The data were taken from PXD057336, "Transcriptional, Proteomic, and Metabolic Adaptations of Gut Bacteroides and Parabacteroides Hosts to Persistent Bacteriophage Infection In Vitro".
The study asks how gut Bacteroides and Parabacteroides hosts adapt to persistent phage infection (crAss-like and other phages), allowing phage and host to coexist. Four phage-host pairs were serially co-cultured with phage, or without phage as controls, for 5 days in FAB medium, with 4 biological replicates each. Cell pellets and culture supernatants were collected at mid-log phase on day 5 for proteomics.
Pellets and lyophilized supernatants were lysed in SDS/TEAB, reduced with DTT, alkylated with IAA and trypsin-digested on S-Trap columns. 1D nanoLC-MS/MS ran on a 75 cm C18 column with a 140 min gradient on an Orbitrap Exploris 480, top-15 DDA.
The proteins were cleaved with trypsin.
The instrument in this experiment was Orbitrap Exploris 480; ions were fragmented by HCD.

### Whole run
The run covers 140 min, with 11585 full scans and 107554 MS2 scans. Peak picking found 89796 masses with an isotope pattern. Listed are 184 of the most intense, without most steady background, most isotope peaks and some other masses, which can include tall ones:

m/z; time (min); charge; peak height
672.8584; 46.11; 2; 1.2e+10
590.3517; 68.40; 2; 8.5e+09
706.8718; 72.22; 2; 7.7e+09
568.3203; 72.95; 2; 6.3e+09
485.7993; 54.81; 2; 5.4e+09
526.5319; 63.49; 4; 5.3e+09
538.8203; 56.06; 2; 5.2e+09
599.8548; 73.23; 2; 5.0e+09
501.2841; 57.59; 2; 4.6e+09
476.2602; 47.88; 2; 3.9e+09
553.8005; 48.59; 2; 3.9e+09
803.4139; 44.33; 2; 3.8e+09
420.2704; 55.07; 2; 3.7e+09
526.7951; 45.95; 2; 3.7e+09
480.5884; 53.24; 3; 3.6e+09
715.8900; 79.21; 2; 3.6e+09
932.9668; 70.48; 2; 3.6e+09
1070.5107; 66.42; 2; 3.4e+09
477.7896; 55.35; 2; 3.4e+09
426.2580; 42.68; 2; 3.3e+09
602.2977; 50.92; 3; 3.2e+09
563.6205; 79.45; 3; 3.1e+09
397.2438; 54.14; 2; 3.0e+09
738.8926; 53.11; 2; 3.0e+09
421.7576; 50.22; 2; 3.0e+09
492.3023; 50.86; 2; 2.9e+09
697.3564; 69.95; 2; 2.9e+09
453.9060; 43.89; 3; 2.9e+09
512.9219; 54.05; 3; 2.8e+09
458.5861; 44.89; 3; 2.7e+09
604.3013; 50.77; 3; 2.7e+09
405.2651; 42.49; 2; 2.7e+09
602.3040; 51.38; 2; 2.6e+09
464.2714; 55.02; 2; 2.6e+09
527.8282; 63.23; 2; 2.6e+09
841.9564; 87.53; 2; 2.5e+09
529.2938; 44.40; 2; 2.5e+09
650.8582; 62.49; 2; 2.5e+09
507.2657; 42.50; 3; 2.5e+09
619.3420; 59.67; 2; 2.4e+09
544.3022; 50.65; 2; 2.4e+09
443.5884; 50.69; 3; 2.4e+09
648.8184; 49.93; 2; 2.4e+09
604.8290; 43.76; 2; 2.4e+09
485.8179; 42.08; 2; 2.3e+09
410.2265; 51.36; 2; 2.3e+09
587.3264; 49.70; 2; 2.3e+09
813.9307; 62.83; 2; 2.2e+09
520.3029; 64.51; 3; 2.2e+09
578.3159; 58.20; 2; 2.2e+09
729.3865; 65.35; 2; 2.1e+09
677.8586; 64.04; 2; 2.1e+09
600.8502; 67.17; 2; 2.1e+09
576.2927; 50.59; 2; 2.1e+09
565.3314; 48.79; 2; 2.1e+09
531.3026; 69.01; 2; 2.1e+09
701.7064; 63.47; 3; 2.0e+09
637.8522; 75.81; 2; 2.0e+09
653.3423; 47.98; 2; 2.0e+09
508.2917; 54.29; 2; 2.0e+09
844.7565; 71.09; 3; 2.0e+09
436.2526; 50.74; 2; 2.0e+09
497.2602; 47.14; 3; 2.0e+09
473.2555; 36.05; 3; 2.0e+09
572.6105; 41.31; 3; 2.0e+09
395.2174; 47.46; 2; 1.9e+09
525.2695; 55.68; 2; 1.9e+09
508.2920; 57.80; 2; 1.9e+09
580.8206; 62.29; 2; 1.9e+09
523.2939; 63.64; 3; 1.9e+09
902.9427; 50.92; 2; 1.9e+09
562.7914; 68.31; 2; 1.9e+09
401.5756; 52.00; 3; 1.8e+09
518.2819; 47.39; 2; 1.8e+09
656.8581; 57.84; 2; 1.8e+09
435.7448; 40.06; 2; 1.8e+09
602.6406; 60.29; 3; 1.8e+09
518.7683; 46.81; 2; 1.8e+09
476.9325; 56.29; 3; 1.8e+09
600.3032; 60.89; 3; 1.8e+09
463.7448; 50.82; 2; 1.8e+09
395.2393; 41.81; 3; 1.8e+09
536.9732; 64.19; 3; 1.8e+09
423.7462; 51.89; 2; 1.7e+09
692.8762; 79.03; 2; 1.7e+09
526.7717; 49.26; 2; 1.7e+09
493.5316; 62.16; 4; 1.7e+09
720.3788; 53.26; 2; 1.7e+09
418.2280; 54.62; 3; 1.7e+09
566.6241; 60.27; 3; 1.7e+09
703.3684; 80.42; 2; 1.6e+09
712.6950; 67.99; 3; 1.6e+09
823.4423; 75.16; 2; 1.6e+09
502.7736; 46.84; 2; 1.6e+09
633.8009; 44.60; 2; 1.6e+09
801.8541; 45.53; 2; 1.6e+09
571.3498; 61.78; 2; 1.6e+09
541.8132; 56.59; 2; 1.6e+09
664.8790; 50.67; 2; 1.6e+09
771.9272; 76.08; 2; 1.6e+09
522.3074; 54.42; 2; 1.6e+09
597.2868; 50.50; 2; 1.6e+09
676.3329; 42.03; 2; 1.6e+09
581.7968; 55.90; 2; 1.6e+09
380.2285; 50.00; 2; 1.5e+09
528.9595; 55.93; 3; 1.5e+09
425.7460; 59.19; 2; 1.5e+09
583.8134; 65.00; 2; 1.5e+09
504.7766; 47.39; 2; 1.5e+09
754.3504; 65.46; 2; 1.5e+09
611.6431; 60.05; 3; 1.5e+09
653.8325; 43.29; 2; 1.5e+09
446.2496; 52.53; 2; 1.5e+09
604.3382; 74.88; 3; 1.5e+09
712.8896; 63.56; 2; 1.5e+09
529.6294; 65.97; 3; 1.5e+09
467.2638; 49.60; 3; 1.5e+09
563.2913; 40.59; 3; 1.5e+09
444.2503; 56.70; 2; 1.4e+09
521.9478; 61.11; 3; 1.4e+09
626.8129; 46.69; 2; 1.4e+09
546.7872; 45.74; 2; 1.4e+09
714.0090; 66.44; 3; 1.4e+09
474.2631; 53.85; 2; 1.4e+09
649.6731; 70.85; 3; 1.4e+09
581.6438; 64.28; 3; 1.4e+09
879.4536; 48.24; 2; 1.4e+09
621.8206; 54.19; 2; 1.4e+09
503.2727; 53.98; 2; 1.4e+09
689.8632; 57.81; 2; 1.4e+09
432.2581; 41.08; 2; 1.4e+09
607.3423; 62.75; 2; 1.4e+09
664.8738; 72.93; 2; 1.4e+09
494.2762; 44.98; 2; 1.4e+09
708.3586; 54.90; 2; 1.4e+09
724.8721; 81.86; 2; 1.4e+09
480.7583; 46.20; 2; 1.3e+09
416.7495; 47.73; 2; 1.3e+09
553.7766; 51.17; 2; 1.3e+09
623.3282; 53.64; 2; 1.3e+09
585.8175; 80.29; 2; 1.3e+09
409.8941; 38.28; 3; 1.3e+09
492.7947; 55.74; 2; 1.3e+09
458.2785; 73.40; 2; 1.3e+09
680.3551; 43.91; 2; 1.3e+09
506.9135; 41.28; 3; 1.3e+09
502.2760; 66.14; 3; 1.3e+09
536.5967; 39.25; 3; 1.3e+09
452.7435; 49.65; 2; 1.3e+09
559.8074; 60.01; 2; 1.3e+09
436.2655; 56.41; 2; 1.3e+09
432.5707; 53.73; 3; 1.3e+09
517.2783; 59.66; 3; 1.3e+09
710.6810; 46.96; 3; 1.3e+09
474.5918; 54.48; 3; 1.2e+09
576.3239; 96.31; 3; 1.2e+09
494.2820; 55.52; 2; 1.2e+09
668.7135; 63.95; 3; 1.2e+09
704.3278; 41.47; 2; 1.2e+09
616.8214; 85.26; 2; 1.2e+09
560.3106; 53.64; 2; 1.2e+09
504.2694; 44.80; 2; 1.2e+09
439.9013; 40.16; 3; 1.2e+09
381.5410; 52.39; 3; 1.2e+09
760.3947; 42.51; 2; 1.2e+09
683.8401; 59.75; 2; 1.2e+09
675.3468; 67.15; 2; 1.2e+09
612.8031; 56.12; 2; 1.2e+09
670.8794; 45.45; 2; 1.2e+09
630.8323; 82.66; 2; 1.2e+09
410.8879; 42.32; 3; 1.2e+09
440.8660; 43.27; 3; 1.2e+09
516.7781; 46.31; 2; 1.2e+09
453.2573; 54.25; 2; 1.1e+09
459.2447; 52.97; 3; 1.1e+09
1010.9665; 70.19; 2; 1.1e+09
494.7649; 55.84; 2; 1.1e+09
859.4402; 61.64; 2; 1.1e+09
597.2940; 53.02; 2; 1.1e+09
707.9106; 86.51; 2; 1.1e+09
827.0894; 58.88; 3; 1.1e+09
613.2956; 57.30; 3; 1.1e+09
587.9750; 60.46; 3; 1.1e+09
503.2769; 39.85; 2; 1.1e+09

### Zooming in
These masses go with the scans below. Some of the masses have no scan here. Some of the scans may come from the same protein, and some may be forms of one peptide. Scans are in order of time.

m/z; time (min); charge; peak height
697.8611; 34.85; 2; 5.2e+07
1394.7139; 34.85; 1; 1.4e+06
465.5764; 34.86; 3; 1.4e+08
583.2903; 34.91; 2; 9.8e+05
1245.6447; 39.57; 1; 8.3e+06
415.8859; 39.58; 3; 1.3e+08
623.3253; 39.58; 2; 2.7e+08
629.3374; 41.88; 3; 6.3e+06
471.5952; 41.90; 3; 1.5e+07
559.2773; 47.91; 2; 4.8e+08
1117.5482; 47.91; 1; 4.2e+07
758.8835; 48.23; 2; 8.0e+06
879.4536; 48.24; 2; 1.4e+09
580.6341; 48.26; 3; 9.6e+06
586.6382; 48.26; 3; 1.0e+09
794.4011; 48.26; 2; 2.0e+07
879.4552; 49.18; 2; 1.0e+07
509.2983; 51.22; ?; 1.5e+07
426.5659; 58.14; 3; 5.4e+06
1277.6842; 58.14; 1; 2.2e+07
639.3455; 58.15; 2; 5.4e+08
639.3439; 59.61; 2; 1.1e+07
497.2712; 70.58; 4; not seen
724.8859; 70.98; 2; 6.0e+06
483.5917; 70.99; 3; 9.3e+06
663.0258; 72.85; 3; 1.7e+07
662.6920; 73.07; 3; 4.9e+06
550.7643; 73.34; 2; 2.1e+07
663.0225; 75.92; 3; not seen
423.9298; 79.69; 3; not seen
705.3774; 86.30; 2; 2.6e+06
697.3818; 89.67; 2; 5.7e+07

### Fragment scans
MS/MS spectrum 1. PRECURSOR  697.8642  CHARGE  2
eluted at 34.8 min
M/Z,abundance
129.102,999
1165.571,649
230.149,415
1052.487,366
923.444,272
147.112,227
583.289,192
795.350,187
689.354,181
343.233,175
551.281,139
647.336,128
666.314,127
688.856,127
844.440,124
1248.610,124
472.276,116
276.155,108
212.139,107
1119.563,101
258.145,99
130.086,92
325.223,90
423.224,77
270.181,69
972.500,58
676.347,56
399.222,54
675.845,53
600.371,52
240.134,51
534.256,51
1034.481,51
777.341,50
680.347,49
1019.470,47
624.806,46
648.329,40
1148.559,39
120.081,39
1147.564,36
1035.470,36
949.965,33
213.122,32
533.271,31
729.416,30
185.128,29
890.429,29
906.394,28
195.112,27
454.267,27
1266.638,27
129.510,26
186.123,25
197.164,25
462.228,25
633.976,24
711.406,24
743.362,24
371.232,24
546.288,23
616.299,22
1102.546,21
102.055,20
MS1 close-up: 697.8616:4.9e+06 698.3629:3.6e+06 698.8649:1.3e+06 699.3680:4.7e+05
Rank 1: TKLEKEDQFEK - 0.99
Assignments:
102.055: immonium E
120.081: immonium F
129.102: y1-H2O
130.086: y1-NH3
147.112: y1
212.139: b2-H2O
213.122: b2-NH3
230.149: b2
258.145: y2-H2O
276.155: y2
325.223: b3-H2O
343.233: b3
423.224: y3
454.267: b4-H2O
462.228: y7++
472.276: b4
533.271: y4-H2O
534.256: y4-NH3
551.281: y4
583.289: y9++
600.371: b5
616.299: b10-NH3++
624.806: b10++
647.336: y10++
666.314: y5
688.856: precursor-H2O++
689.354: precursor-NH3++
711.406: b6-H2O
729.416: b6
777.341: y6-H2O
795.350: y6
844.440: b7
923.444: y7
972.500: b8
1034.481: y8-H2O
1035.470: y8-NH3
1052.487: y8
1102.546: b9-NH3
1119.563: b9
1147.564: y9-H2O
1148.559: y9-H2O 13C
1165.571: y9
1248.610: b10

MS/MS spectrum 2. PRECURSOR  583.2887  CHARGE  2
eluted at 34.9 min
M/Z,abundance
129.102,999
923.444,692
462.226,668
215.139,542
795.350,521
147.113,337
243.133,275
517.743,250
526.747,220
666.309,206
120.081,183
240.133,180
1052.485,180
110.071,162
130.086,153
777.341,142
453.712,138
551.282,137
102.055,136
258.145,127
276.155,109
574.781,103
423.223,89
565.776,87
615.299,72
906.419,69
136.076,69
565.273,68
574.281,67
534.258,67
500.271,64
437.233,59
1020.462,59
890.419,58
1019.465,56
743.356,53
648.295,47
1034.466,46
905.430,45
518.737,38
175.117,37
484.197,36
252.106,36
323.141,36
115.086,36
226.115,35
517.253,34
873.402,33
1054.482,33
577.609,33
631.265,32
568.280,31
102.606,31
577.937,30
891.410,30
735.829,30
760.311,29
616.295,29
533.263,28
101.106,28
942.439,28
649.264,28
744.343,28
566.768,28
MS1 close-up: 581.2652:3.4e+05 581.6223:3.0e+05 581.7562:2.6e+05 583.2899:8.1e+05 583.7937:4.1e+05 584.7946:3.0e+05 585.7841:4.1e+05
Compared with scan 1, this peptide measures about 229.15 Da lighter. The peaks in common include that scan's y2, y3, y4, y5, y6, y7, y7++ and y8. Moved by the same mass: scan 1's b6 to 500.271 (b4 here), b7 to 615.299 (b5 here), b8 to 743.356 (b6 here), b9 to 890.419 (b7 here), b10 to 1019.465 (b8 here).
Rank 1: LEKEDQFEK - 0.99
Assignments:
101.106: immonium K
102.055: immonium E
120.081: immonium F
129.102: y1-H2O
130.086: y1-NH3
147.113: y1
215.139: a2
243.133: b2
258.145: y2-H2O
276.155: y2
423.223: y3
453.712: y7-NH3++
462.226: y7++
500.271: b4
517.743: y8-H2O++
526.747: y8++
534.258: y4-NH3
551.282: y4
574.281: precursor-H2O++
574.781: precursor-NH3++
615.299: b5
648.295: y5-H2O
666.309: y5
743.356: b6
777.341: y6-H2O
795.350: y6
873.402: b7-NH3
890.419: b7
905.430: y7-H2O
906.419: y7-NH3
923.444: y7
1019.465: b8
1020.462: b8 13C
1052.485: y8

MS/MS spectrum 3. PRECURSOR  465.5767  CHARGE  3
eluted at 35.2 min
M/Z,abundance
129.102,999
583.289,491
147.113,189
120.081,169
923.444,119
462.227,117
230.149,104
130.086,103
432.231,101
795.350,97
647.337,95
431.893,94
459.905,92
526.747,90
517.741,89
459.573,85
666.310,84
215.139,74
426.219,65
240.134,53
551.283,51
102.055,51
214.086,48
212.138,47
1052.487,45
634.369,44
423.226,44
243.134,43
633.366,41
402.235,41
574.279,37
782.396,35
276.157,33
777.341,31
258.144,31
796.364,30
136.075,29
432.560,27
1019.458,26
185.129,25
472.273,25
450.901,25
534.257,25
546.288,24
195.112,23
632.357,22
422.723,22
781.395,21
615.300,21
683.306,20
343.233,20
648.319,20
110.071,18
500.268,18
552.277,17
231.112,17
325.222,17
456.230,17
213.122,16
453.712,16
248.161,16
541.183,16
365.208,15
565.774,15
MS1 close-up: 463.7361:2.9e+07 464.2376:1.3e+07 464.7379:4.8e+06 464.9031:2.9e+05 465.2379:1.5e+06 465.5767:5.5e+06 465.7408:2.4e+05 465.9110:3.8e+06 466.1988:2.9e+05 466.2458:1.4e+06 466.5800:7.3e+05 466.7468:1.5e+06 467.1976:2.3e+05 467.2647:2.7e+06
Same neutral mass as scan 1, in a different charge state and at about the same time. The peaks in common include that scan's y4, y5, y6, y7, y7++, y8, y9++ and y10++.
Rank 1: TKLEKEDQFEK - 0.99
Assignments:
102.055: immonium E
120.081: immonium F
129.102: y1-H2O
130.086: y1-NH3
147.113: y1
212.138: b2-H2O
213.122: b2-NH3
215.139: LE-CO internal
230.149: b2
243.134: LE internal
258.144: y2-H2O
276.157: y2
325.222: b3-H2O
343.233: b3
365.208: b6++
422.723: b7++
423.226: y3
431.893: y10+++
432.231: y10+++ 13C
453.712: y7-NH3++
459.573: precursor-H2O+++
459.905: precursor-NH3+++
462.227: y7++
472.273: b4
500.268: LEKE internal
517.741: y8-H2O++
526.747: y8++
534.257: y4-NH3
551.283: y4
574.279: y9-H2O++
583.289: y9++
647.337: y10++
666.310: y5
777.341: y6-H2O
795.350: y6
923.444: y7
1052.487: y8

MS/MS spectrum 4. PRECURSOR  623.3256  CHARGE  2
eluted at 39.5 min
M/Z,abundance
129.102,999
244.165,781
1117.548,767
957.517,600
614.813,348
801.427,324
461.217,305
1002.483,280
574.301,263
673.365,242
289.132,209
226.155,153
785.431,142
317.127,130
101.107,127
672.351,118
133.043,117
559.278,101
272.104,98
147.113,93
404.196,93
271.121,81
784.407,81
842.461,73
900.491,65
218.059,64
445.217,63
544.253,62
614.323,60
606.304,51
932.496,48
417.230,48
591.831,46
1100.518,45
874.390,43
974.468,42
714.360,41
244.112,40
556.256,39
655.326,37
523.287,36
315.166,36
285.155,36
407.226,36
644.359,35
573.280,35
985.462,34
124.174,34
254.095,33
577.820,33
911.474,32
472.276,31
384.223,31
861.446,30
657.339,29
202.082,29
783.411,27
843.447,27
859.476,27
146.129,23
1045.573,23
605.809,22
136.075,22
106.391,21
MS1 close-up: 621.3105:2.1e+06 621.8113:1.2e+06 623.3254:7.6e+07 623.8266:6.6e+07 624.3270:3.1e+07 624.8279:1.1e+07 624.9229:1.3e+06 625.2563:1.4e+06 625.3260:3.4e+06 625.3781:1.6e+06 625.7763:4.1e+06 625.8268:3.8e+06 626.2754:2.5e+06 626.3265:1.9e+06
Rank 1: KC(+57.02)GVQVIGC(+57.02)PK - 0.99
Assignments:
101.107: a1
129.102: y1-H2O
133.043: immonium C(cam)
147.113: y1
218.059: C(+57.02)G internal
226.155: y2-H2O
244.165: y2
271.121: b2-H2O
272.104: b2-NH3
285.155: GVQ internal
289.132: b2
317.127: C(+57.02)GV internal
384.223: GVQV internal
404.196: y3
461.217: y4
556.256: b5-NH3
559.278: y10++
573.280: b5
574.301: y5
614.323: precursor-H2O++
614.813: precursor-NH3++
655.326: b6-NH3
672.351: b6
673.365: y6
784.407: y7-NH3
785.431: b7
801.427: y7
842.461: b8
900.491: y8
957.517: y9
985.462: b9-NH3
1002.483: b9
1100.518: y10-NH3
1117.548: y10
Looks chimeric with: NSLANM(+15.99)KPEVK, 2+, precursor 623.83. Ions: b2 202.082, b3 315.166, y4 472.276, y7 861.446, y9 1045.573

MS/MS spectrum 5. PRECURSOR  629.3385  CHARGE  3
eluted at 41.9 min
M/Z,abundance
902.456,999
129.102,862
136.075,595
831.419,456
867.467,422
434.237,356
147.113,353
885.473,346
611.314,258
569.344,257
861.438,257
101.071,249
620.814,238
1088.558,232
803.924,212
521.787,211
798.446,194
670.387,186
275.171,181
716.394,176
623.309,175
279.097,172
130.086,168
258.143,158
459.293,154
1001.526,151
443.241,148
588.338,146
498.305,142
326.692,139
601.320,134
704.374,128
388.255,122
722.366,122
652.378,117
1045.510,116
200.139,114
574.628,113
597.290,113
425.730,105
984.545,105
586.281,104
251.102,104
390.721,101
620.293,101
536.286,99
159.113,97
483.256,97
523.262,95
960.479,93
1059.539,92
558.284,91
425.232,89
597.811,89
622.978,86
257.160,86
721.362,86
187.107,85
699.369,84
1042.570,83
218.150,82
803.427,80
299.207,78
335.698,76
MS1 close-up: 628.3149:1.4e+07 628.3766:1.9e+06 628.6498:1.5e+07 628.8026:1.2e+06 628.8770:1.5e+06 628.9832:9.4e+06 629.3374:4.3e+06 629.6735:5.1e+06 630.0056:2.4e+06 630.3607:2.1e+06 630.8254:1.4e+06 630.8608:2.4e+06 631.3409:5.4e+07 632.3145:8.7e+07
Rank 1: KAVAGAATQSVADQEAIQK - 0.99
Assignments:
101.071: immonium Q
129.102: y1-H2O
130.086: y1-NH3
147.113: y1
159.113: SV-CO internal
187.107: SV internal
200.139: b2
257.160: y2-H2O
258.143: y2-NH3
275.171: y2
299.207: b3
326.692: b8-H2O++
335.698: b8++
388.255: y3
390.721: b9-H2O++
434.237: b10-H2O++
443.241: b10++
459.293: y4
498.305: b6
569.344: b7
588.338: y5
652.378: b8-H2O
670.387: b8
699.369: y6-NH3
716.394: y6
721.362: y14-H2O++
798.446: b9
831.419: y7
861.438: b18-H2O++
867.467: b10-H2O
885.473: b10
902.456: y8
984.545: b11
1001.526: y9
1088.558: y10

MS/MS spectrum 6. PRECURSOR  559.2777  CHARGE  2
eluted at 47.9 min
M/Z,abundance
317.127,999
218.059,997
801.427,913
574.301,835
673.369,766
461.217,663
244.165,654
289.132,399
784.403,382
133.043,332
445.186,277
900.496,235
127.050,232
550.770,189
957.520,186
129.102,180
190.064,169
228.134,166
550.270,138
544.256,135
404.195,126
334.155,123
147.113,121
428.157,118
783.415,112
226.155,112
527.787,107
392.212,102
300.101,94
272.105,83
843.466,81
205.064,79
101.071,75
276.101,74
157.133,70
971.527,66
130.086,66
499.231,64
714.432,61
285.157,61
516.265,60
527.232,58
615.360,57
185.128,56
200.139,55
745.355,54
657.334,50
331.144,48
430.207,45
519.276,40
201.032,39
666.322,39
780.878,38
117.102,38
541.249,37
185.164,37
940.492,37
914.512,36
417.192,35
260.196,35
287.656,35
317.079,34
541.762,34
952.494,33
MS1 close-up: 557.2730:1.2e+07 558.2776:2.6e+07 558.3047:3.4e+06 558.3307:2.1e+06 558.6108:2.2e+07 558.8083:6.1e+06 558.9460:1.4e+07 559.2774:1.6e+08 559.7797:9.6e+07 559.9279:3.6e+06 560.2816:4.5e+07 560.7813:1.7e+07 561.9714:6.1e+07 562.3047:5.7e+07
Compared with scan 4, the neutral mass is about 128.10 Da lighter. Recurring here: scan 4's y2, y3, y4, y5, y6, y7, y8 and y9. Moved by the same mass: that scan's b5 to 445.186 (b4 here), b6 to 544.256 (b5 here), b7 to 657.334 (b6 here).
Rank 1: C(+57.02)GVQVIGC(+57.02)PK - 0.99
Assignments:
101.071: immonium Q
129.102: y1-H2O
130.086: y1-NH3
133.043: a1
147.113: y1
190.064: a2
200.139: VQ-CO internal
218.059: b2
226.155: y2-H2O
228.134: VQ internal
244.165: y2
285.157: GVQ internal
287.656: y5++
289.132: a3
317.127: b3
331.144: IGC(+57.02) internal
404.195: y3
417.192: a4
428.157: b4-NH3
445.186: b4
461.217: y4
527.232: b5-NH3
544.256: b5
550.270: precursor-H2O++
574.301: y5
657.334: b6
673.369: y6
784.403: y7-NH3
801.427: y7
900.496: y8
940.492: y9-NH3
957.520: y9
Looks chimeric with: M(+15.99)GAEVFHALK, 2+, precursor 559.78. Ions: b2 205.064, y2 260.196, b3 276.101, y5 615.360, y6 714.432, y7 843.466, y8 914.512, y9 971.527

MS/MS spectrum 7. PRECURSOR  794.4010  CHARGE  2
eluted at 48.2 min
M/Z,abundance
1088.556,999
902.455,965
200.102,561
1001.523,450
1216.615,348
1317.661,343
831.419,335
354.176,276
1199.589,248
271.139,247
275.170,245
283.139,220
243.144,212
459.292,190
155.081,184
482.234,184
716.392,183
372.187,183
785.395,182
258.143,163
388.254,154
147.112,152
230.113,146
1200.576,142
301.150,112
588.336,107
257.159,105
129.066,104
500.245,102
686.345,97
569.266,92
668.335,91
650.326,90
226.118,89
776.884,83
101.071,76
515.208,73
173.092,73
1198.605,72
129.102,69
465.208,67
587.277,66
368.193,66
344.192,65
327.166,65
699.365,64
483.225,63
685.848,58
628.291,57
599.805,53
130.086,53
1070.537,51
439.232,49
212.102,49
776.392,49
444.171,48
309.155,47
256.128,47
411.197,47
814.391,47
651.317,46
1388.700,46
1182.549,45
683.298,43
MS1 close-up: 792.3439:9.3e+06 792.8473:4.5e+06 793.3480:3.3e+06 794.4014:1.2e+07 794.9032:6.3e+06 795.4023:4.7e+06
Compared with scan 5, this peptide measures about 298.21 Da lighter. The peaks in common include that scan's y3, y4, y5, y6, y7, y8, y9 and y10. Shifted by that mass: that scan's b6 to 200.102 (b3 here), b7 to 271.139 (b4 here), b8 to 372.187 (b5 here), b9 to 500.245 (b6 here), b10 to 587.277 (b7 here).
Rank 1: AGAATQSVADQEAIQK - 0.99
Assignments:
101.071: a2
129.066: b2
129.102: y1-H2O
130.086: y1-NH3
147.112: y1
155.081: AT-H2O internal
173.092: AT internal
200.102: b3
212.102: TQ-H2O internal
230.113: TQ internal
243.144: a4
257.159: y2-H2O
258.143: y2-NH3
271.139: b4
275.170: y2
283.139: ATQ-H2O internal
301.150: ATQ internal
344.192: a5
354.176: b5-H2O
372.187: b5
388.254: y3
444.171: ADQE internal
459.292: y4
482.234: b6-H2O
500.245: b6
569.266: b7-H2O
587.277: b7
588.336: y5
599.805: y11-H2O++
650.326: y12-H2O++
668.335: b8-H2O
685.848: y13-H2O++
686.345: b8
699.365: y6-NH3
716.392: y6
785.395: precursor-H2O++
814.391: y7-NH3
831.419: y7
902.455: y8
1001.523: y9
1070.537: y10-H2O
1088.556: y10
1198.605: y11-H2O
1199.589: y11-NH3
1216.615: y11
1317.661: y12
1388.700: y13

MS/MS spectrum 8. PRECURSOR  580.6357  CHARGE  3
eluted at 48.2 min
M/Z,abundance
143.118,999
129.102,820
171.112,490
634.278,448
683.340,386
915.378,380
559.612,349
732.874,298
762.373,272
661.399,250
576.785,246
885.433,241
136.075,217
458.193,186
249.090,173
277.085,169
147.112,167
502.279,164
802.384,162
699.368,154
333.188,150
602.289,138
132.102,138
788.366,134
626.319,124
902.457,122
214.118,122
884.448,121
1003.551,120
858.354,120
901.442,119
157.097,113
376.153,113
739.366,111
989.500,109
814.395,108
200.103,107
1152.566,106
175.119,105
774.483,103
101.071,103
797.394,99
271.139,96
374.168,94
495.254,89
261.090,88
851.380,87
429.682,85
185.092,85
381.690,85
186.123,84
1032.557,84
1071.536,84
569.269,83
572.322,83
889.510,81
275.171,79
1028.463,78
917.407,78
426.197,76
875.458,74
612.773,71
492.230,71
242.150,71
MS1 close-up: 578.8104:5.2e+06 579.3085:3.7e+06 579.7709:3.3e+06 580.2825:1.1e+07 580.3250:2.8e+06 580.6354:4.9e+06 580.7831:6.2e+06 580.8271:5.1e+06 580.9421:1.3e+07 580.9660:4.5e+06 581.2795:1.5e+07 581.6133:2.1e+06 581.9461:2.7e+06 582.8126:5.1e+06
Rank 1: AVAGAAT(-18.01)QSVADQEAIQK - 0.25 / AVAGAATQS(-18.01)VADQEAIQK - 0.15 / none of these - 0.60
The peaks do not settle the modification site.
Assignments, taking the likeliest candidate:
101.071: immonium Q
129.102: y1-H2O
143.118: a2
147.112: y1
171.112: b2
200.103: AGA internal
242.150: b3
271.139: AGAA internal
275.171: y2
699.368: y6-NH3
739.366: b9
814.395: y7-NH3
884.448: y8-H2O
885.433: y8-NH3
902.457: y8
1071.536: y10-NH3
1152.566: b13

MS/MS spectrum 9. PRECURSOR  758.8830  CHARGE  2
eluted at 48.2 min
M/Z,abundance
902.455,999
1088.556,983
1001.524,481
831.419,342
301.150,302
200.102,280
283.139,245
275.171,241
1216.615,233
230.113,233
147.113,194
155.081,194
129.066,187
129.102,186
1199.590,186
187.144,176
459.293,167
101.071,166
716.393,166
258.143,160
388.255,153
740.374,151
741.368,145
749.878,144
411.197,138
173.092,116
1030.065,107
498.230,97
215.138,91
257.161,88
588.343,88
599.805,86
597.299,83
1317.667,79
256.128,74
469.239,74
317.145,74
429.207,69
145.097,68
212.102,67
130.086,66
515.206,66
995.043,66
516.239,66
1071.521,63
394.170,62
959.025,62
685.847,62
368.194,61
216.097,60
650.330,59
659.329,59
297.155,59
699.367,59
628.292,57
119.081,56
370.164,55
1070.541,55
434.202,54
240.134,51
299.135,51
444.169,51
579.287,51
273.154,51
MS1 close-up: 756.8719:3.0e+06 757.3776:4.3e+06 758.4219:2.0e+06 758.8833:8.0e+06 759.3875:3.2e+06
Against scan 7, this peptide measures about 71.04 Da lighter. The two peak together, so the shorter may have broken off the longer in the ion source. Recurring here: scan 7's y4, y6, y7, y8, y9, y10, y11 and y12. Moved by the same mass: that scan's b3 to 129.066 (b2 here), b4 to 200.102 (b3 here), b5 to 301.150 (b4 here), b6 to 429.207 (b5 here), b7 to 516.239 (b6 here).
Rank 1: GAATQSVADQEAIQK - 0.99
Assignments:
101.071: a2
129.066: b2
129.102: y1-H2O
130.086: y1-NH3
145.097: AT-CO internal
147.113: y1
155.081: AT-H2O internal
173.092: AT internal
200.102: b3
212.102: TQ-H2O internal
216.097: QS internal
230.113: TQ internal
257.161: y2-H2O
258.143: y2-NH3
273.154: a4
275.171: y2
283.139: b4-H2O
299.135: TQS-H2O internal
301.150: b4
317.145: TQS internal
388.255: y3
411.197: b5-H2O
429.207: b5
444.169: ADQE internal
459.293: y4
498.230: b6-H2O
516.239: b6
597.299: b7-H2O
599.805: y11-H2O++
650.330: y12-H2O++
659.329: y12++
685.847: y13-H2O++
699.367: y6-NH3
716.393: y6
749.878: precursor-H2O++
831.419: y7
902.455: y8
1001.524: y9
1070.541: y10-H2O
1071.521: y10-NH3
1088.556: y10
1199.590: y11-NH3
1216.615: y11
1317.667: y12

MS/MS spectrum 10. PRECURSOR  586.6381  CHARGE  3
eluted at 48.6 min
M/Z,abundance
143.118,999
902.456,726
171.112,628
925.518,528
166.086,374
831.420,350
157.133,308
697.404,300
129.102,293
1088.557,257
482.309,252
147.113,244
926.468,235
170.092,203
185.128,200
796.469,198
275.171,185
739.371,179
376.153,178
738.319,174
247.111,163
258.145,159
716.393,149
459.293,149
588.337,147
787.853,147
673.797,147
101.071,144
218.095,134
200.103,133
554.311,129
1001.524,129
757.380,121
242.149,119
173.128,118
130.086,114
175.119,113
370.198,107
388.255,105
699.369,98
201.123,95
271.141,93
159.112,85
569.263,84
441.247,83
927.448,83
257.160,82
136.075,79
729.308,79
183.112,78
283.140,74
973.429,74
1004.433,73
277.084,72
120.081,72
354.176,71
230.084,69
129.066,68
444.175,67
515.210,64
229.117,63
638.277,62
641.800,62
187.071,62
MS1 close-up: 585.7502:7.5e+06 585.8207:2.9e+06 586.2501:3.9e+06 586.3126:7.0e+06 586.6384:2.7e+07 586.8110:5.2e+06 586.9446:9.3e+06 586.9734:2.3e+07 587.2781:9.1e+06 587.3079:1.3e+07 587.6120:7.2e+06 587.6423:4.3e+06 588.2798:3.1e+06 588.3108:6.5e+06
Against scan 5, the neutral mass is about 128.10 Da lighter. Recurring here: scan 5's y3, y4, y5, y6, y7, y8, y9 and y10. Moved by the same mass: scan 5's b7 to 441.247 (b6 here), b10 to 757.380 (b9 here).
Rank 1: AVAGAATQSVADQEAIQK - 0.99
Assignments:
101.071: immonium Q
129.066: AG internal
129.102: y1-H2O
130.086: y1-NH3
143.118: a2
147.113: y1
157.133: AI-CO internal
171.112: b2
185.128: AI internal
187.071: AD internal
200.103: AGA internal
242.149: b3
257.160: y2-H2O
258.145: y2-NH3
271.141: AGAA internal
275.171: y2
388.255: y3
441.247: b6
444.175: ADQE internal
459.293: y4
588.337: y5
699.369: y6-NH3
716.393: y6
739.371: b9-H2O
757.380: b9
831.420: y7
902.456: y8
1001.524: y9
1088.557: y10

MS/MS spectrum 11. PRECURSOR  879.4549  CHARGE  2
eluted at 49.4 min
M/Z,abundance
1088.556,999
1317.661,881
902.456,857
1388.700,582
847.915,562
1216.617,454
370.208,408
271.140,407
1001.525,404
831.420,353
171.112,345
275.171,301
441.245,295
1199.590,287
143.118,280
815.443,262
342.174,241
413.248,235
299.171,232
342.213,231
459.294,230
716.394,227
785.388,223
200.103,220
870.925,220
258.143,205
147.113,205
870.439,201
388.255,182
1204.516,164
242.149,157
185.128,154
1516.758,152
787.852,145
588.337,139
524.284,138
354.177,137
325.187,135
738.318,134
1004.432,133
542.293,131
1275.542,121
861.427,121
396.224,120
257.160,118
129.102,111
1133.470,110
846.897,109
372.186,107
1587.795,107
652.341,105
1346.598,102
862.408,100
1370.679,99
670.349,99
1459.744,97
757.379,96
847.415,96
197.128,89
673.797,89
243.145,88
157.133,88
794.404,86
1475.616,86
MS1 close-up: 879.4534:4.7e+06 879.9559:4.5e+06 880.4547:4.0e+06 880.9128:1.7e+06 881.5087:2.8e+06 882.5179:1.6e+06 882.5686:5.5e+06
The same neutral mass as scan 10, in a different charge state. The peaks in common include that scan's y3, y4, y5, y6, y7, y8, y9 and y10.
Rank 1: AVAGAATQSVADQEAIQK - 0.99
Assignments:
129.102: y1-H2O
143.118: a2
147.113: y1
171.112: b2
200.103: AGA internal
242.149: b3
257.160: y2-H2O
258.143: y2-NH3
271.140: AGAA internal
275.171: y2
299.171: b4
342.213: a5
370.208: b5
372.186: AATQ internal
388.255: y3
413.248: a6
441.245: b6
459.294: y4
524.284: b7-H2O
542.293: b7
588.337: y5
652.341: b8-H2O
670.349: b8
716.394: y6
757.379: b9
785.388: y16-H2O++
794.404: y16++
831.420: y7
902.456: y8
1001.525: y9
1088.556: y10
1199.590: y11-NH3
1216.617: y11
1317.661: y12
1388.700: y13
1459.744: y14
1516.758: y15
1587.795: y16
Looks chimeric with: ALVEAAAEHDESLM(+15.99)EK, 2+, precursor 879.91. Ions: b2 185.128, y8 1004.432, y9 1133.470, y10 1204.516, y11 1275.542

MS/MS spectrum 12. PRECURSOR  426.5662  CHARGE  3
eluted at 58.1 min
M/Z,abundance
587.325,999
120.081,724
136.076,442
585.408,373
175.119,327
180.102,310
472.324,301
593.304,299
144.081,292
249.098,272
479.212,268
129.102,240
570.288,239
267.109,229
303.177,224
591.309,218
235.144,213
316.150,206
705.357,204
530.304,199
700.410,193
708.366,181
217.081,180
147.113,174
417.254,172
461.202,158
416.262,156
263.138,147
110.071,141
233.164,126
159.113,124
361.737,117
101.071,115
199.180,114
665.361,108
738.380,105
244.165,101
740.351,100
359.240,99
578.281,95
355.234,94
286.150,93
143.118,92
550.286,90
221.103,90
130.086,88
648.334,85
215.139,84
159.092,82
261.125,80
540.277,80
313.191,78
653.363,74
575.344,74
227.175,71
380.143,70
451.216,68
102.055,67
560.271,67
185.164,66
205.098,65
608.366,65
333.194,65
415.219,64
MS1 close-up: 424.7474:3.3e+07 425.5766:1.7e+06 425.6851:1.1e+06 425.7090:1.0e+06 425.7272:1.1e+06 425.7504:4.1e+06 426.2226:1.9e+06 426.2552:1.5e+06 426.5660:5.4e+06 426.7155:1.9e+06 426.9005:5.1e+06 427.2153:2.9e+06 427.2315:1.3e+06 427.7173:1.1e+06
Rank 1: VYSEVIGNIQR - 0.99
Assignments:
101.071: immonium Q
102.055: immonium E
136.076: immonium Y
175.119: y1
235.144: a2
263.138: b2
286.150: y2-NH3
303.177: y2
316.150: SEV internal
380.143: YSE internal
416.262: y3
451.216: a4
461.202: b4-H2O
479.212: b4
530.304: y4
550.286: a5
560.271: b5-H2O
578.281: b5
587.325: y5
700.410: y6

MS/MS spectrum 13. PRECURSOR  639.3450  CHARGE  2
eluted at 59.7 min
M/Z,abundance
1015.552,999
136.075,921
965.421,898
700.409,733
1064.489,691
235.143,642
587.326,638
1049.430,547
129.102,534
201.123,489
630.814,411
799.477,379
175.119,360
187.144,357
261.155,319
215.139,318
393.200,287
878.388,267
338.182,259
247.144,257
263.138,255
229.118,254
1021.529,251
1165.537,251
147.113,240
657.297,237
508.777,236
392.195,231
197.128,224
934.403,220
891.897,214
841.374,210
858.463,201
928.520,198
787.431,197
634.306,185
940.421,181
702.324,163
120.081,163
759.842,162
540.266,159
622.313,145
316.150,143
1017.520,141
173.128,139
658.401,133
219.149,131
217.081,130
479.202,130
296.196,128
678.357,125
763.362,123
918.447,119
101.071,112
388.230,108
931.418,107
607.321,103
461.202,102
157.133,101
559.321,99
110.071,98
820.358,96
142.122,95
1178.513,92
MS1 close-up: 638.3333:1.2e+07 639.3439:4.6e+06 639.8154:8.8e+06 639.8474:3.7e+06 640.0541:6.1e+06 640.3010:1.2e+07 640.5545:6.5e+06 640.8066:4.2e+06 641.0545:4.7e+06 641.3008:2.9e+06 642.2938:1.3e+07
Same neutral mass as scan 12, in a different charge state, but 2 min later. Recurring here: that scan's b2, y1, y5 and y6.
Rank 1: VYSEVIGNIQR - 0.99
Assignments:
101.071: immonium Q
136.075: immonium Y
175.119: y1
235.143: a2
263.138: b2
316.150: SEV internal
461.202: b4-H2O
587.326: y5
700.409: y6
799.477: y7
928.520: y8
1015.552: y9
Looks chimeric with: VEDGGYGFDYR, 2+, precursor 639.27. Ions: b2 229.118, y2 338.182, y5 657.297, y6 820.358, y8 934.403, y9 1049.430

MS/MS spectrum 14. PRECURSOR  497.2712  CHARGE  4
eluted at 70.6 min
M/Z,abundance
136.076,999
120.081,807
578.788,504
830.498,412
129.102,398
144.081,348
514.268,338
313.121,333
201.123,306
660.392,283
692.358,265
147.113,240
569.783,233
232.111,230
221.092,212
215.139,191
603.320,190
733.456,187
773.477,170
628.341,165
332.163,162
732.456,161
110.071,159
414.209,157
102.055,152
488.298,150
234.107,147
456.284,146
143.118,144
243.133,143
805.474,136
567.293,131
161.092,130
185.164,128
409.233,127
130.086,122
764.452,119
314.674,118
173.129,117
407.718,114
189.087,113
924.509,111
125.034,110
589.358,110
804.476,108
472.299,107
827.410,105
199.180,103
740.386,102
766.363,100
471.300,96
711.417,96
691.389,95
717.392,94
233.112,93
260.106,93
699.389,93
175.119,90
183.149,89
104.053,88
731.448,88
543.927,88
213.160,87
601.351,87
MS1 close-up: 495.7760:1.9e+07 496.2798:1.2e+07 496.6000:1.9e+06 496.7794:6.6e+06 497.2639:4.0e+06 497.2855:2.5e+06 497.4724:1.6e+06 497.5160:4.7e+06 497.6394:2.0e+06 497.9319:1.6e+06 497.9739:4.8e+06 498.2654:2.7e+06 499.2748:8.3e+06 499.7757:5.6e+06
Rank 1: KLSPENAAIYASLPEGVAR - 0.60 / none of these - 0.40
Assignments:
102.055: immonium E
136.076: immonium Y
175.119: y1
314.674: y6++
628.341: y6
740.386: b7
924.509: b9

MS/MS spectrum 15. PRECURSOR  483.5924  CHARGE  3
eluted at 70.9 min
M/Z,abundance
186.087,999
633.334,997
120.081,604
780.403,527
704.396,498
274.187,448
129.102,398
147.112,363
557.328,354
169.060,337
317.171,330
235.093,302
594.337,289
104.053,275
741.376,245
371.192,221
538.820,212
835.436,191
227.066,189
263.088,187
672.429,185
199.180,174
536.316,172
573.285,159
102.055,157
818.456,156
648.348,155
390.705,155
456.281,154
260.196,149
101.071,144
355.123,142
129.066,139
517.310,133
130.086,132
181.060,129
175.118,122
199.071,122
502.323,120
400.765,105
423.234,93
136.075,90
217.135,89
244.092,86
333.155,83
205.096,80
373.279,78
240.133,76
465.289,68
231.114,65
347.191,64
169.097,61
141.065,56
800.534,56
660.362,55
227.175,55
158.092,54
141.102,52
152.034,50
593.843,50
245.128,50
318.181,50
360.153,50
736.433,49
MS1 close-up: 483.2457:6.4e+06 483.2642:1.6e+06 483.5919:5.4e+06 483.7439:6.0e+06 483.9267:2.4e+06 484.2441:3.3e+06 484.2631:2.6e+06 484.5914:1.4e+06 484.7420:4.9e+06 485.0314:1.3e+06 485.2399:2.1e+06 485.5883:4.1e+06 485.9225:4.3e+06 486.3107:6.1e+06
Rank 1: EDQFEKGLEILK - 0.99
Assignments:
101.071: immonium Q
102.055: a1
120.081: immonium F
129.102: y1-H2O
130.086: y1-NH3
147.112: y1
227.066: b2-H2O
260.196: y2
355.123: b3-H2O
373.279: y3
400.765: y7++
456.281: y8-H2O++
465.289: y8++
502.323: y4
538.820: y9++
593.843: y10-H2O++
594.337: y10-NH3++
660.362: y11++
672.429: y6

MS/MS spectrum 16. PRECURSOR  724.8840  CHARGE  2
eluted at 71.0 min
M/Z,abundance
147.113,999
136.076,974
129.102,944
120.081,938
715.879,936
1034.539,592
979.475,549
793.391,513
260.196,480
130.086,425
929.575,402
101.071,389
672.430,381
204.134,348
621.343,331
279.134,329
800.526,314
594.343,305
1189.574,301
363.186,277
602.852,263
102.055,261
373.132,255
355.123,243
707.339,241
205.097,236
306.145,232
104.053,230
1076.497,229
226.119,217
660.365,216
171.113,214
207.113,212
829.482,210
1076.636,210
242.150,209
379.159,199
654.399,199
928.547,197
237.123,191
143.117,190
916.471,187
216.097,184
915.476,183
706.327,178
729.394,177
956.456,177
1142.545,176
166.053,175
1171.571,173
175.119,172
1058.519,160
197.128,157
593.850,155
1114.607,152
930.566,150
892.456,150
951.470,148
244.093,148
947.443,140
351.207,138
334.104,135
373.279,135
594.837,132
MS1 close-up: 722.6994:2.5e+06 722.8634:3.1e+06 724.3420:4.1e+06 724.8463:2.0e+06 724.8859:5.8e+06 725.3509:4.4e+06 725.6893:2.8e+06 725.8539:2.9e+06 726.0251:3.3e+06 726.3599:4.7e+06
Same neutral mass as scan 15, at another charge and at about the same time. The peaks in common include scan 15's y1, y2, y3, y6 and y11++.
Rank 1: EDQFEKGLEILK - 0.99
Assignments:
101.071: immonium Q
102.055: a1
120.081: immonium F
129.102: y1-H2O
130.086: y1-NH3
143.117: GL-CO internal
147.113: y1
171.113: GL internal
216.097: DQ-CO internal
244.093: DQ internal
260.196: y2
355.123: b3-H2O
373.132: b3
373.279: y3
593.850: y10-H2O++
594.343: y10-NH3++
602.852: y10++
660.365: y11++
672.430: y6
715.879: precursor-H2O++
800.526: y7
929.575: y8
947.443: b8
1076.497: b9
1076.636: y9
1171.571: b10-H2O
1189.574: b10
Looks chimeric with: FGTYGDAM(+15.99)LITDK, 2+, precursor 724.35. Ions: b2 205.097, b3 306.145, y3 363.186, y9 979.475, y10 1142.545

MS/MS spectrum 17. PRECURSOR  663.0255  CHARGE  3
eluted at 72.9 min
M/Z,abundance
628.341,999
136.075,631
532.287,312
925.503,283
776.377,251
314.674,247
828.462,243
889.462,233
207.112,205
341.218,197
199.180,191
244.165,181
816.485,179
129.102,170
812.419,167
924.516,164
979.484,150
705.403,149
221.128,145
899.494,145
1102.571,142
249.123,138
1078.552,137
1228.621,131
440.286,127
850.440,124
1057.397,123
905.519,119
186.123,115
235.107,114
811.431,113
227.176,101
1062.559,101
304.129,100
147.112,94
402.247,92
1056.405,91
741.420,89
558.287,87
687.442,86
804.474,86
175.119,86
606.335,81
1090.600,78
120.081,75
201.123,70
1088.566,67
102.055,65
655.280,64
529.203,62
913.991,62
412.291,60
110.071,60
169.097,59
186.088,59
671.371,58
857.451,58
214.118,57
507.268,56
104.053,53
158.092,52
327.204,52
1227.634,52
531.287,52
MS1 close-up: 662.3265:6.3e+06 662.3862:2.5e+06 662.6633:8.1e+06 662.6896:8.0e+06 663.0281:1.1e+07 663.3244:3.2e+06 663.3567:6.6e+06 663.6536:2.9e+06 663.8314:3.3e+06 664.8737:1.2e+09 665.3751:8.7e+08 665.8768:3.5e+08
Rank 1: KLSPENAAIYASLPEGVAR as its M+1 isotope - 0.50 / KLSPEN(+0.98)AAIYASLPEGVAR - 0.35 / none of these - 0.15
The 1 Da shift has two readings: isotope or deamidation.
Assignments, taking the likeliest candidate:
102.055: immonium E
136.075: immonium Y
158.092: y1-NH3
175.119: y1
314.674: y6++
402.247: y4
531.287: y5
532.287: y5 13C
628.341: y6
741.420: y7
811.431: b8
812.419: b16-H2O++
828.462: y8
899.494: y9
924.516: b9
1062.559: y10
1227.634: b12-H2O
1228.621: b12-NH3

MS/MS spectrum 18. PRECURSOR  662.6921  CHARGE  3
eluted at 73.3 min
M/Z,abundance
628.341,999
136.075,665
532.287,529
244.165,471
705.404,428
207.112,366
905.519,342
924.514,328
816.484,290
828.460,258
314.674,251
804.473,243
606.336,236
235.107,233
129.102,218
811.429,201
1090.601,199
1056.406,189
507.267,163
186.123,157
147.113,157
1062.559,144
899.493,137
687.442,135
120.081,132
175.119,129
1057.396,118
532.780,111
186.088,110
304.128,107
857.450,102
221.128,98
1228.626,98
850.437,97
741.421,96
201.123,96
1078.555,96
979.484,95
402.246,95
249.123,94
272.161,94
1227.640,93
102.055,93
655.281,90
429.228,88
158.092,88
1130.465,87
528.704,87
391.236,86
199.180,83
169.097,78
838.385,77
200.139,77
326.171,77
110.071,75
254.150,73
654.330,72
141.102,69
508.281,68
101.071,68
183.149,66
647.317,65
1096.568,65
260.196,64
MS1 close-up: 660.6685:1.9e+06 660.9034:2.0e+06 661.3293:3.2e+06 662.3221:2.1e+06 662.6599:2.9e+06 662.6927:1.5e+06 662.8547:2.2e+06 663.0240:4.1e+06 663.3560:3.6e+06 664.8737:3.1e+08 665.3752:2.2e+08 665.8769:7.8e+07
Rank 1: KLSPENAAIYASLPEGVAR - 0.90
Assignments:
102.055: immonium E
136.075: immonium Y
158.092: y1-NH3
175.119: y1
254.150: ASL-H2O internal
272.161: ASL internal
314.674: y6++
402.246: y4
628.341: y6
741.421: y7
811.429: b8
828.460: y8
899.493: y9
924.514: b9
1062.559: y10
1227.640: b12-H2O
1228.626: b12-NH3

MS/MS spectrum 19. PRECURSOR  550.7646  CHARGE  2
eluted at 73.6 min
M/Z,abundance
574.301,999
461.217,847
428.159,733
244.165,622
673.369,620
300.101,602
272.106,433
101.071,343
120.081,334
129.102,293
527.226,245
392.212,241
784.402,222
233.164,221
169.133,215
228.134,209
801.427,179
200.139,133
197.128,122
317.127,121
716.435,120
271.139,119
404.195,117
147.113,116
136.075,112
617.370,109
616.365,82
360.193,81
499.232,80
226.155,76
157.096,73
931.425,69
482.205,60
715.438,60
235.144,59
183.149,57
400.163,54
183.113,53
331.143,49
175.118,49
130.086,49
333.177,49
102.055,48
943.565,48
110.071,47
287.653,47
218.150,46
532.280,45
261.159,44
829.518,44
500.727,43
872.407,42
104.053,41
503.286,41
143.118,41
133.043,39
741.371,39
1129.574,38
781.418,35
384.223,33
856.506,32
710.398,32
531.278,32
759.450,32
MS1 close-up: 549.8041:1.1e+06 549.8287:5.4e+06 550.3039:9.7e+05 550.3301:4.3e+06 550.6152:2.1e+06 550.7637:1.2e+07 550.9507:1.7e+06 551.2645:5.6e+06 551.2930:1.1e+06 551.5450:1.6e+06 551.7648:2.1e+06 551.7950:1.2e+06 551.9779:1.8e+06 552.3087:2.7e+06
Against scan 6, this peptide measures about 17.03 Da lighter. Recurring here: that scan's y1, y2, y3, y4, y5, y5++, y6 and y7. Shifted by that mass: that scan's b3 to 300.101, b4 to 428.159, b5 to 527.226.
Rank 1: C(+39.99)GVQVIGC(+57.02)PK - 0.70 / none of these - 0.30
Assignments:
101.071: immonium Q
129.102: y1-H2O
130.086: y1-NH3
133.043: immonium C(cam)
147.113: y1
157.096: GV internal
200.139: VQ-CO internal
226.155: y2-H2O
228.134: VQ internal
244.165: y2
272.106: a3
287.653: y5++
300.101: b3
331.143: IGC(+57.02) internal
384.223: GVQV internal
400.163: a4
404.195: y3
428.159: b4
461.217: y4
499.232: a5
527.226: b5
574.301: y5
673.369: y6
784.402: y7-NH3
801.427: y7

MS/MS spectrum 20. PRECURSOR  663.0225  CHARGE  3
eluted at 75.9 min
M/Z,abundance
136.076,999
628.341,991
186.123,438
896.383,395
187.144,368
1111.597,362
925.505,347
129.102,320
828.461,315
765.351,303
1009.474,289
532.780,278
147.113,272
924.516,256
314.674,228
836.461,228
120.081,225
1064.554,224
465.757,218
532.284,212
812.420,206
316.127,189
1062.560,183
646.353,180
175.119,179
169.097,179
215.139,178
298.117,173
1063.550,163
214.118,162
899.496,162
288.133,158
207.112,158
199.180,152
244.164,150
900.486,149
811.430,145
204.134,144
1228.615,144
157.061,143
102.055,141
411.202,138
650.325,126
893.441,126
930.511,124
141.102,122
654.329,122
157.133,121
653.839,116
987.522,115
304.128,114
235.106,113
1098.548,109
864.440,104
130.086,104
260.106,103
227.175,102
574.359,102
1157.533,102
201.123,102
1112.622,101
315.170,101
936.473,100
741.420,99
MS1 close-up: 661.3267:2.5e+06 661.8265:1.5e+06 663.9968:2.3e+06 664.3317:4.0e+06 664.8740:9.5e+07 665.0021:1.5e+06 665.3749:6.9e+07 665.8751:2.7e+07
Relative to scan 18, the neutral mass is about 0.99 Da heavier. Shared peaks include scan 18's y1, y6, y6++, y7, y8, y9 and y10. Shifted by that mass: scan 18's b8 to 812.420, b9 to 925.505.
Rank 1: KLSPEN(+0.98)AAIYASLPEGVAR - 0.65 / KLSPENAAIYASLPEGVAR as its M+1 isotope - 0.15 / none of these - 0.20
The 1 Da shift has two readings: isotope or deamidation.
Assignments, taking the likeliest candidate:
102.055: immonium E
136.076: immonium Y
175.119: y1
314.674: y6++
628.341: y6
741.420: y7
811.430: y8-NH3
812.420: b8
828.461: y8
864.440: y17-H2O++
899.496: y9
925.505: b9
1062.560: y10
1228.615: b12-H2O

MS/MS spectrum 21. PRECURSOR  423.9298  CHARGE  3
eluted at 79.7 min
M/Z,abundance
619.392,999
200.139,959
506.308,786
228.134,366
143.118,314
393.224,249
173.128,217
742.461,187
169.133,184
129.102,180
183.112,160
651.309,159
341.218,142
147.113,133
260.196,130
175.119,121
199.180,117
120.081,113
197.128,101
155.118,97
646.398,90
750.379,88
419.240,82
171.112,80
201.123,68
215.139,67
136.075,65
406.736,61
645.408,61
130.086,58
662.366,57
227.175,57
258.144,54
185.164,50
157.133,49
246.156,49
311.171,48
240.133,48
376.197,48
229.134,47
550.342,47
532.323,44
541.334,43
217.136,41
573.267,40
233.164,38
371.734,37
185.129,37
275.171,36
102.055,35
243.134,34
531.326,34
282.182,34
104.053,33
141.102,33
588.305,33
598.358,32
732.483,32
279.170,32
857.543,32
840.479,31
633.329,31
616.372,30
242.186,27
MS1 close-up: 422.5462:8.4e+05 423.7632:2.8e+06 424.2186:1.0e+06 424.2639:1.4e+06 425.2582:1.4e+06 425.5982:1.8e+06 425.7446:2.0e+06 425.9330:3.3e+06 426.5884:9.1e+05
Rank 1: GLEILKQLDIK - 0.90
Assignments:
102.055: immonium E
129.102: y1-H2O
130.086: y1-NH3
143.118: a2
147.113: y1
171.112: b2
242.186: y2-H2O
260.196: y2
541.334: y9-H2O++
550.342: y9++
598.358: y5-H2O
616.372: y5
857.543: y7
Looks chimeric with: NLILFAR, 2+, precursor 423.76. Ions: y1 175.119, b2 228.134, y2 246.156, b3 341.218, y3 393.224, y4 506.308, y5 619.392

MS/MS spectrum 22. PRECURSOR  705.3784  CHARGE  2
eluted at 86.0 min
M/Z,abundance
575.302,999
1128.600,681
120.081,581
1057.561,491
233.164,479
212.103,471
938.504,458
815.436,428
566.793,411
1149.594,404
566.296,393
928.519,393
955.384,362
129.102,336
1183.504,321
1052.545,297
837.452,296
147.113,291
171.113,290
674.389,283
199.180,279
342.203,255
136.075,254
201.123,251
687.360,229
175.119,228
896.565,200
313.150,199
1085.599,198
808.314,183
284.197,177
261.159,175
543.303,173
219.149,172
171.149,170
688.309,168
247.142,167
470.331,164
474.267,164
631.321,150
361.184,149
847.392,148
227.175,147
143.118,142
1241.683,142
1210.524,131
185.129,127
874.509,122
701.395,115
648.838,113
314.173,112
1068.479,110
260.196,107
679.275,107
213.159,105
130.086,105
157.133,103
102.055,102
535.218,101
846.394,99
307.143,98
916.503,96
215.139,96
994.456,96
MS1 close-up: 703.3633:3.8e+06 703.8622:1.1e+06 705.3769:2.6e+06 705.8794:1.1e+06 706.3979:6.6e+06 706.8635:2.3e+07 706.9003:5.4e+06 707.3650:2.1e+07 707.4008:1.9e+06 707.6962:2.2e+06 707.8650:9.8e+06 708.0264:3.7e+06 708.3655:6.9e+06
Rank 1: LFPNTYGM(+15.99)PLIK - 0.99
Assignments:
120.081: immonium F
129.102: y1-H2O
130.086: y1-NH3
136.075: immonium Y
147.113: y1
233.164: a2
260.196: y2
261.159: b2
313.150: PNT internal
470.331: y4
543.303: y10-CH4SO++
566.296: y10-H2O++
566.793: y10-NH3++
575.302: y10++
648.838: y11++
674.389: y6
837.452: y7
938.504: y8
1052.545: y9
1085.599: y10-CH4SO
1149.594: y10

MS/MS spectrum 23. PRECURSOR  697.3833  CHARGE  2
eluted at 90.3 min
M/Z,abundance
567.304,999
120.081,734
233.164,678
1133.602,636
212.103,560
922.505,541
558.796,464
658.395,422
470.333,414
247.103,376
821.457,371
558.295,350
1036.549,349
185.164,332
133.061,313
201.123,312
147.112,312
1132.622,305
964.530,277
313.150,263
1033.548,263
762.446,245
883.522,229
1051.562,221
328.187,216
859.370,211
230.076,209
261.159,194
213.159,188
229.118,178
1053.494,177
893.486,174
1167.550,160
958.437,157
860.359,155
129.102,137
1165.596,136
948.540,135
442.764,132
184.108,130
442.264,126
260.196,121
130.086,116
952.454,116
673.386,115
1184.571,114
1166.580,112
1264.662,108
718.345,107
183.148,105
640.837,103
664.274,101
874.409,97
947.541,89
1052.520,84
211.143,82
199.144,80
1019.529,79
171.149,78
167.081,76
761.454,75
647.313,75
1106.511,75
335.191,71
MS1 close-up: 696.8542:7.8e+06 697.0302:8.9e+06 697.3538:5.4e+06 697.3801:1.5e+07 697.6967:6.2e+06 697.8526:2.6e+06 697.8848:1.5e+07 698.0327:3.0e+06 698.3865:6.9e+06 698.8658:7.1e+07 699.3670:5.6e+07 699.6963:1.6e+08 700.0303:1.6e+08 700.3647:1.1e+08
Relative to scan 22, the neutral mass is about 15.99 Da lighter. The peaks in common include that scan's b2, y1, y2 and y4. Shifted by that mass: that scan's y6 to 658.395, y7 to 821.457, y8 to 922.505, y9 to 1036.549, y10 to 1133.602.
Rank 1: LFPNTYGMPLIK - 0.99
Assignments:
120.081: immonium F
129.102: y1-H2O
130.086: y1-NH3
147.112: y1
183.148: PL-CO internal
184.108: PN-CO internal
211.143: PL internal
212.103: PN internal
233.164: a2
260.196: y2
261.159: b2
313.150: PNT internal
470.333: y4
558.295: y10-H2O++
558.796: y10-NH3++
567.304: y10++
640.837: y11++
658.395: y6
664.274: PNTYGM internal
821.457: y7
922.505: y8
1019.529: y9-NH3
1036.549: y9
1133.602: y10
Looks chimeric with: MNVRDNEVFTPIDLINAK, 3+, precursor 697.03. Ions: y6 673.386, b7 859.370, y8 883.522, b8 958.437

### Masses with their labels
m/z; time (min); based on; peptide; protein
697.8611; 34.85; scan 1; TKLEKEDQFEK; pfp
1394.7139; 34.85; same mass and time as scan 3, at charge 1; TKLEKEDQFEK; pfp
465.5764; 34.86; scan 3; TKLEKEDQFEK; pfp
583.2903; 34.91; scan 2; LEKEDQFEK; pfp
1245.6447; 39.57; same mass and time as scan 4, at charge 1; KC(+57.02)GVQVIGC(+57.02)PK; pfp
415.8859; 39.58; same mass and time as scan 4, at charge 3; KC(+57.02)GVQVIGC(+57.02)PK; pfp
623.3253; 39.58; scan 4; KC(+57.02)GVQVIGC(+57.02)PK; pfp
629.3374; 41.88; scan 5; KAVAGAATQSVADQEAIQK; pfp
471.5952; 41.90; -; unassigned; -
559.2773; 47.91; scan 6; C(+57.02)GVQVIGC(+57.02)PK; pfp
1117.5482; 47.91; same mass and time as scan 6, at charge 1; C(+57.02)GVQVIGC(+57.02)PK; pfp
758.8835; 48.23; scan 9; GAATQSVADQEAIQK; pfp
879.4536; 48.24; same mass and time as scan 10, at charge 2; AVAGAATQSVADQEAIQK; pfp
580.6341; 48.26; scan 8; AVAGAAT(-18.01)QSVADQEAIQK (only a guess); pfp, if the peptide is right
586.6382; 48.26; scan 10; AVAGAATQSVADQEAIQK; pfp
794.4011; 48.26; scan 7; AGAATQSVADQEAIQK; pfp
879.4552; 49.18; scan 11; AVAGAATQSVADQEAIQK; pfp
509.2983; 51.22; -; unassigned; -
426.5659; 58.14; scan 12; VYSEVIGNIQR; pfp
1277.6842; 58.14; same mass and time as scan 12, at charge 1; VYSEVIGNIQR; pfp
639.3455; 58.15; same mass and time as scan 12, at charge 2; VYSEVIGNIQR; pfp
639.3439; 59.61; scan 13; VYSEVIGNIQR; pfp
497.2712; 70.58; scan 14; KLSPENAAIYASLPEGVAR (uncertain); pfp, if the peptide is right
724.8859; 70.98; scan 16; EDQFEKGLEILK; pfp
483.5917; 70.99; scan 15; EDQFEKGLEILK; pfp
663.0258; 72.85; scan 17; KLSPENAAIYASLPEGVAR as its M+1 isotope (uncertain); pfp
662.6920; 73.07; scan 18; KLSPENAAIYASLPEGVAR; pfp
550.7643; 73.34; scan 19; C(+39.99)GVQVIGC(+57.02)PK (uncertain); pfp, if the peptide is right
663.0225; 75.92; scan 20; KLSPEN(+0.98)AAIYASLPEGVAR (uncertain); pfp, if the peptide is right
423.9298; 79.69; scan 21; GLEILKQLDIK; pfp
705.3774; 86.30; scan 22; LFPNTYGM(+15.99)PLIK; pfp
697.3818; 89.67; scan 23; LFPNTYGMPLIK; pfp

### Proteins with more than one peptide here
- Scans 1, 2, 3, 4, 5, 6, 7, 9, 10, 11, 12, 13, 15, 16, 17, 18, 21, 22 and 23: 13 peptides of Pyrophosphate--fructose 6-phosphate 1-phosphotransferase (pfp, A0A414LLC1, Bacteroides intestinalis). These scans cover residues 26-56, 143-164, 189-199, 222-232 and 350-368 of its 548 residues. Scans 8, 14, 19 and 20 may belong here too.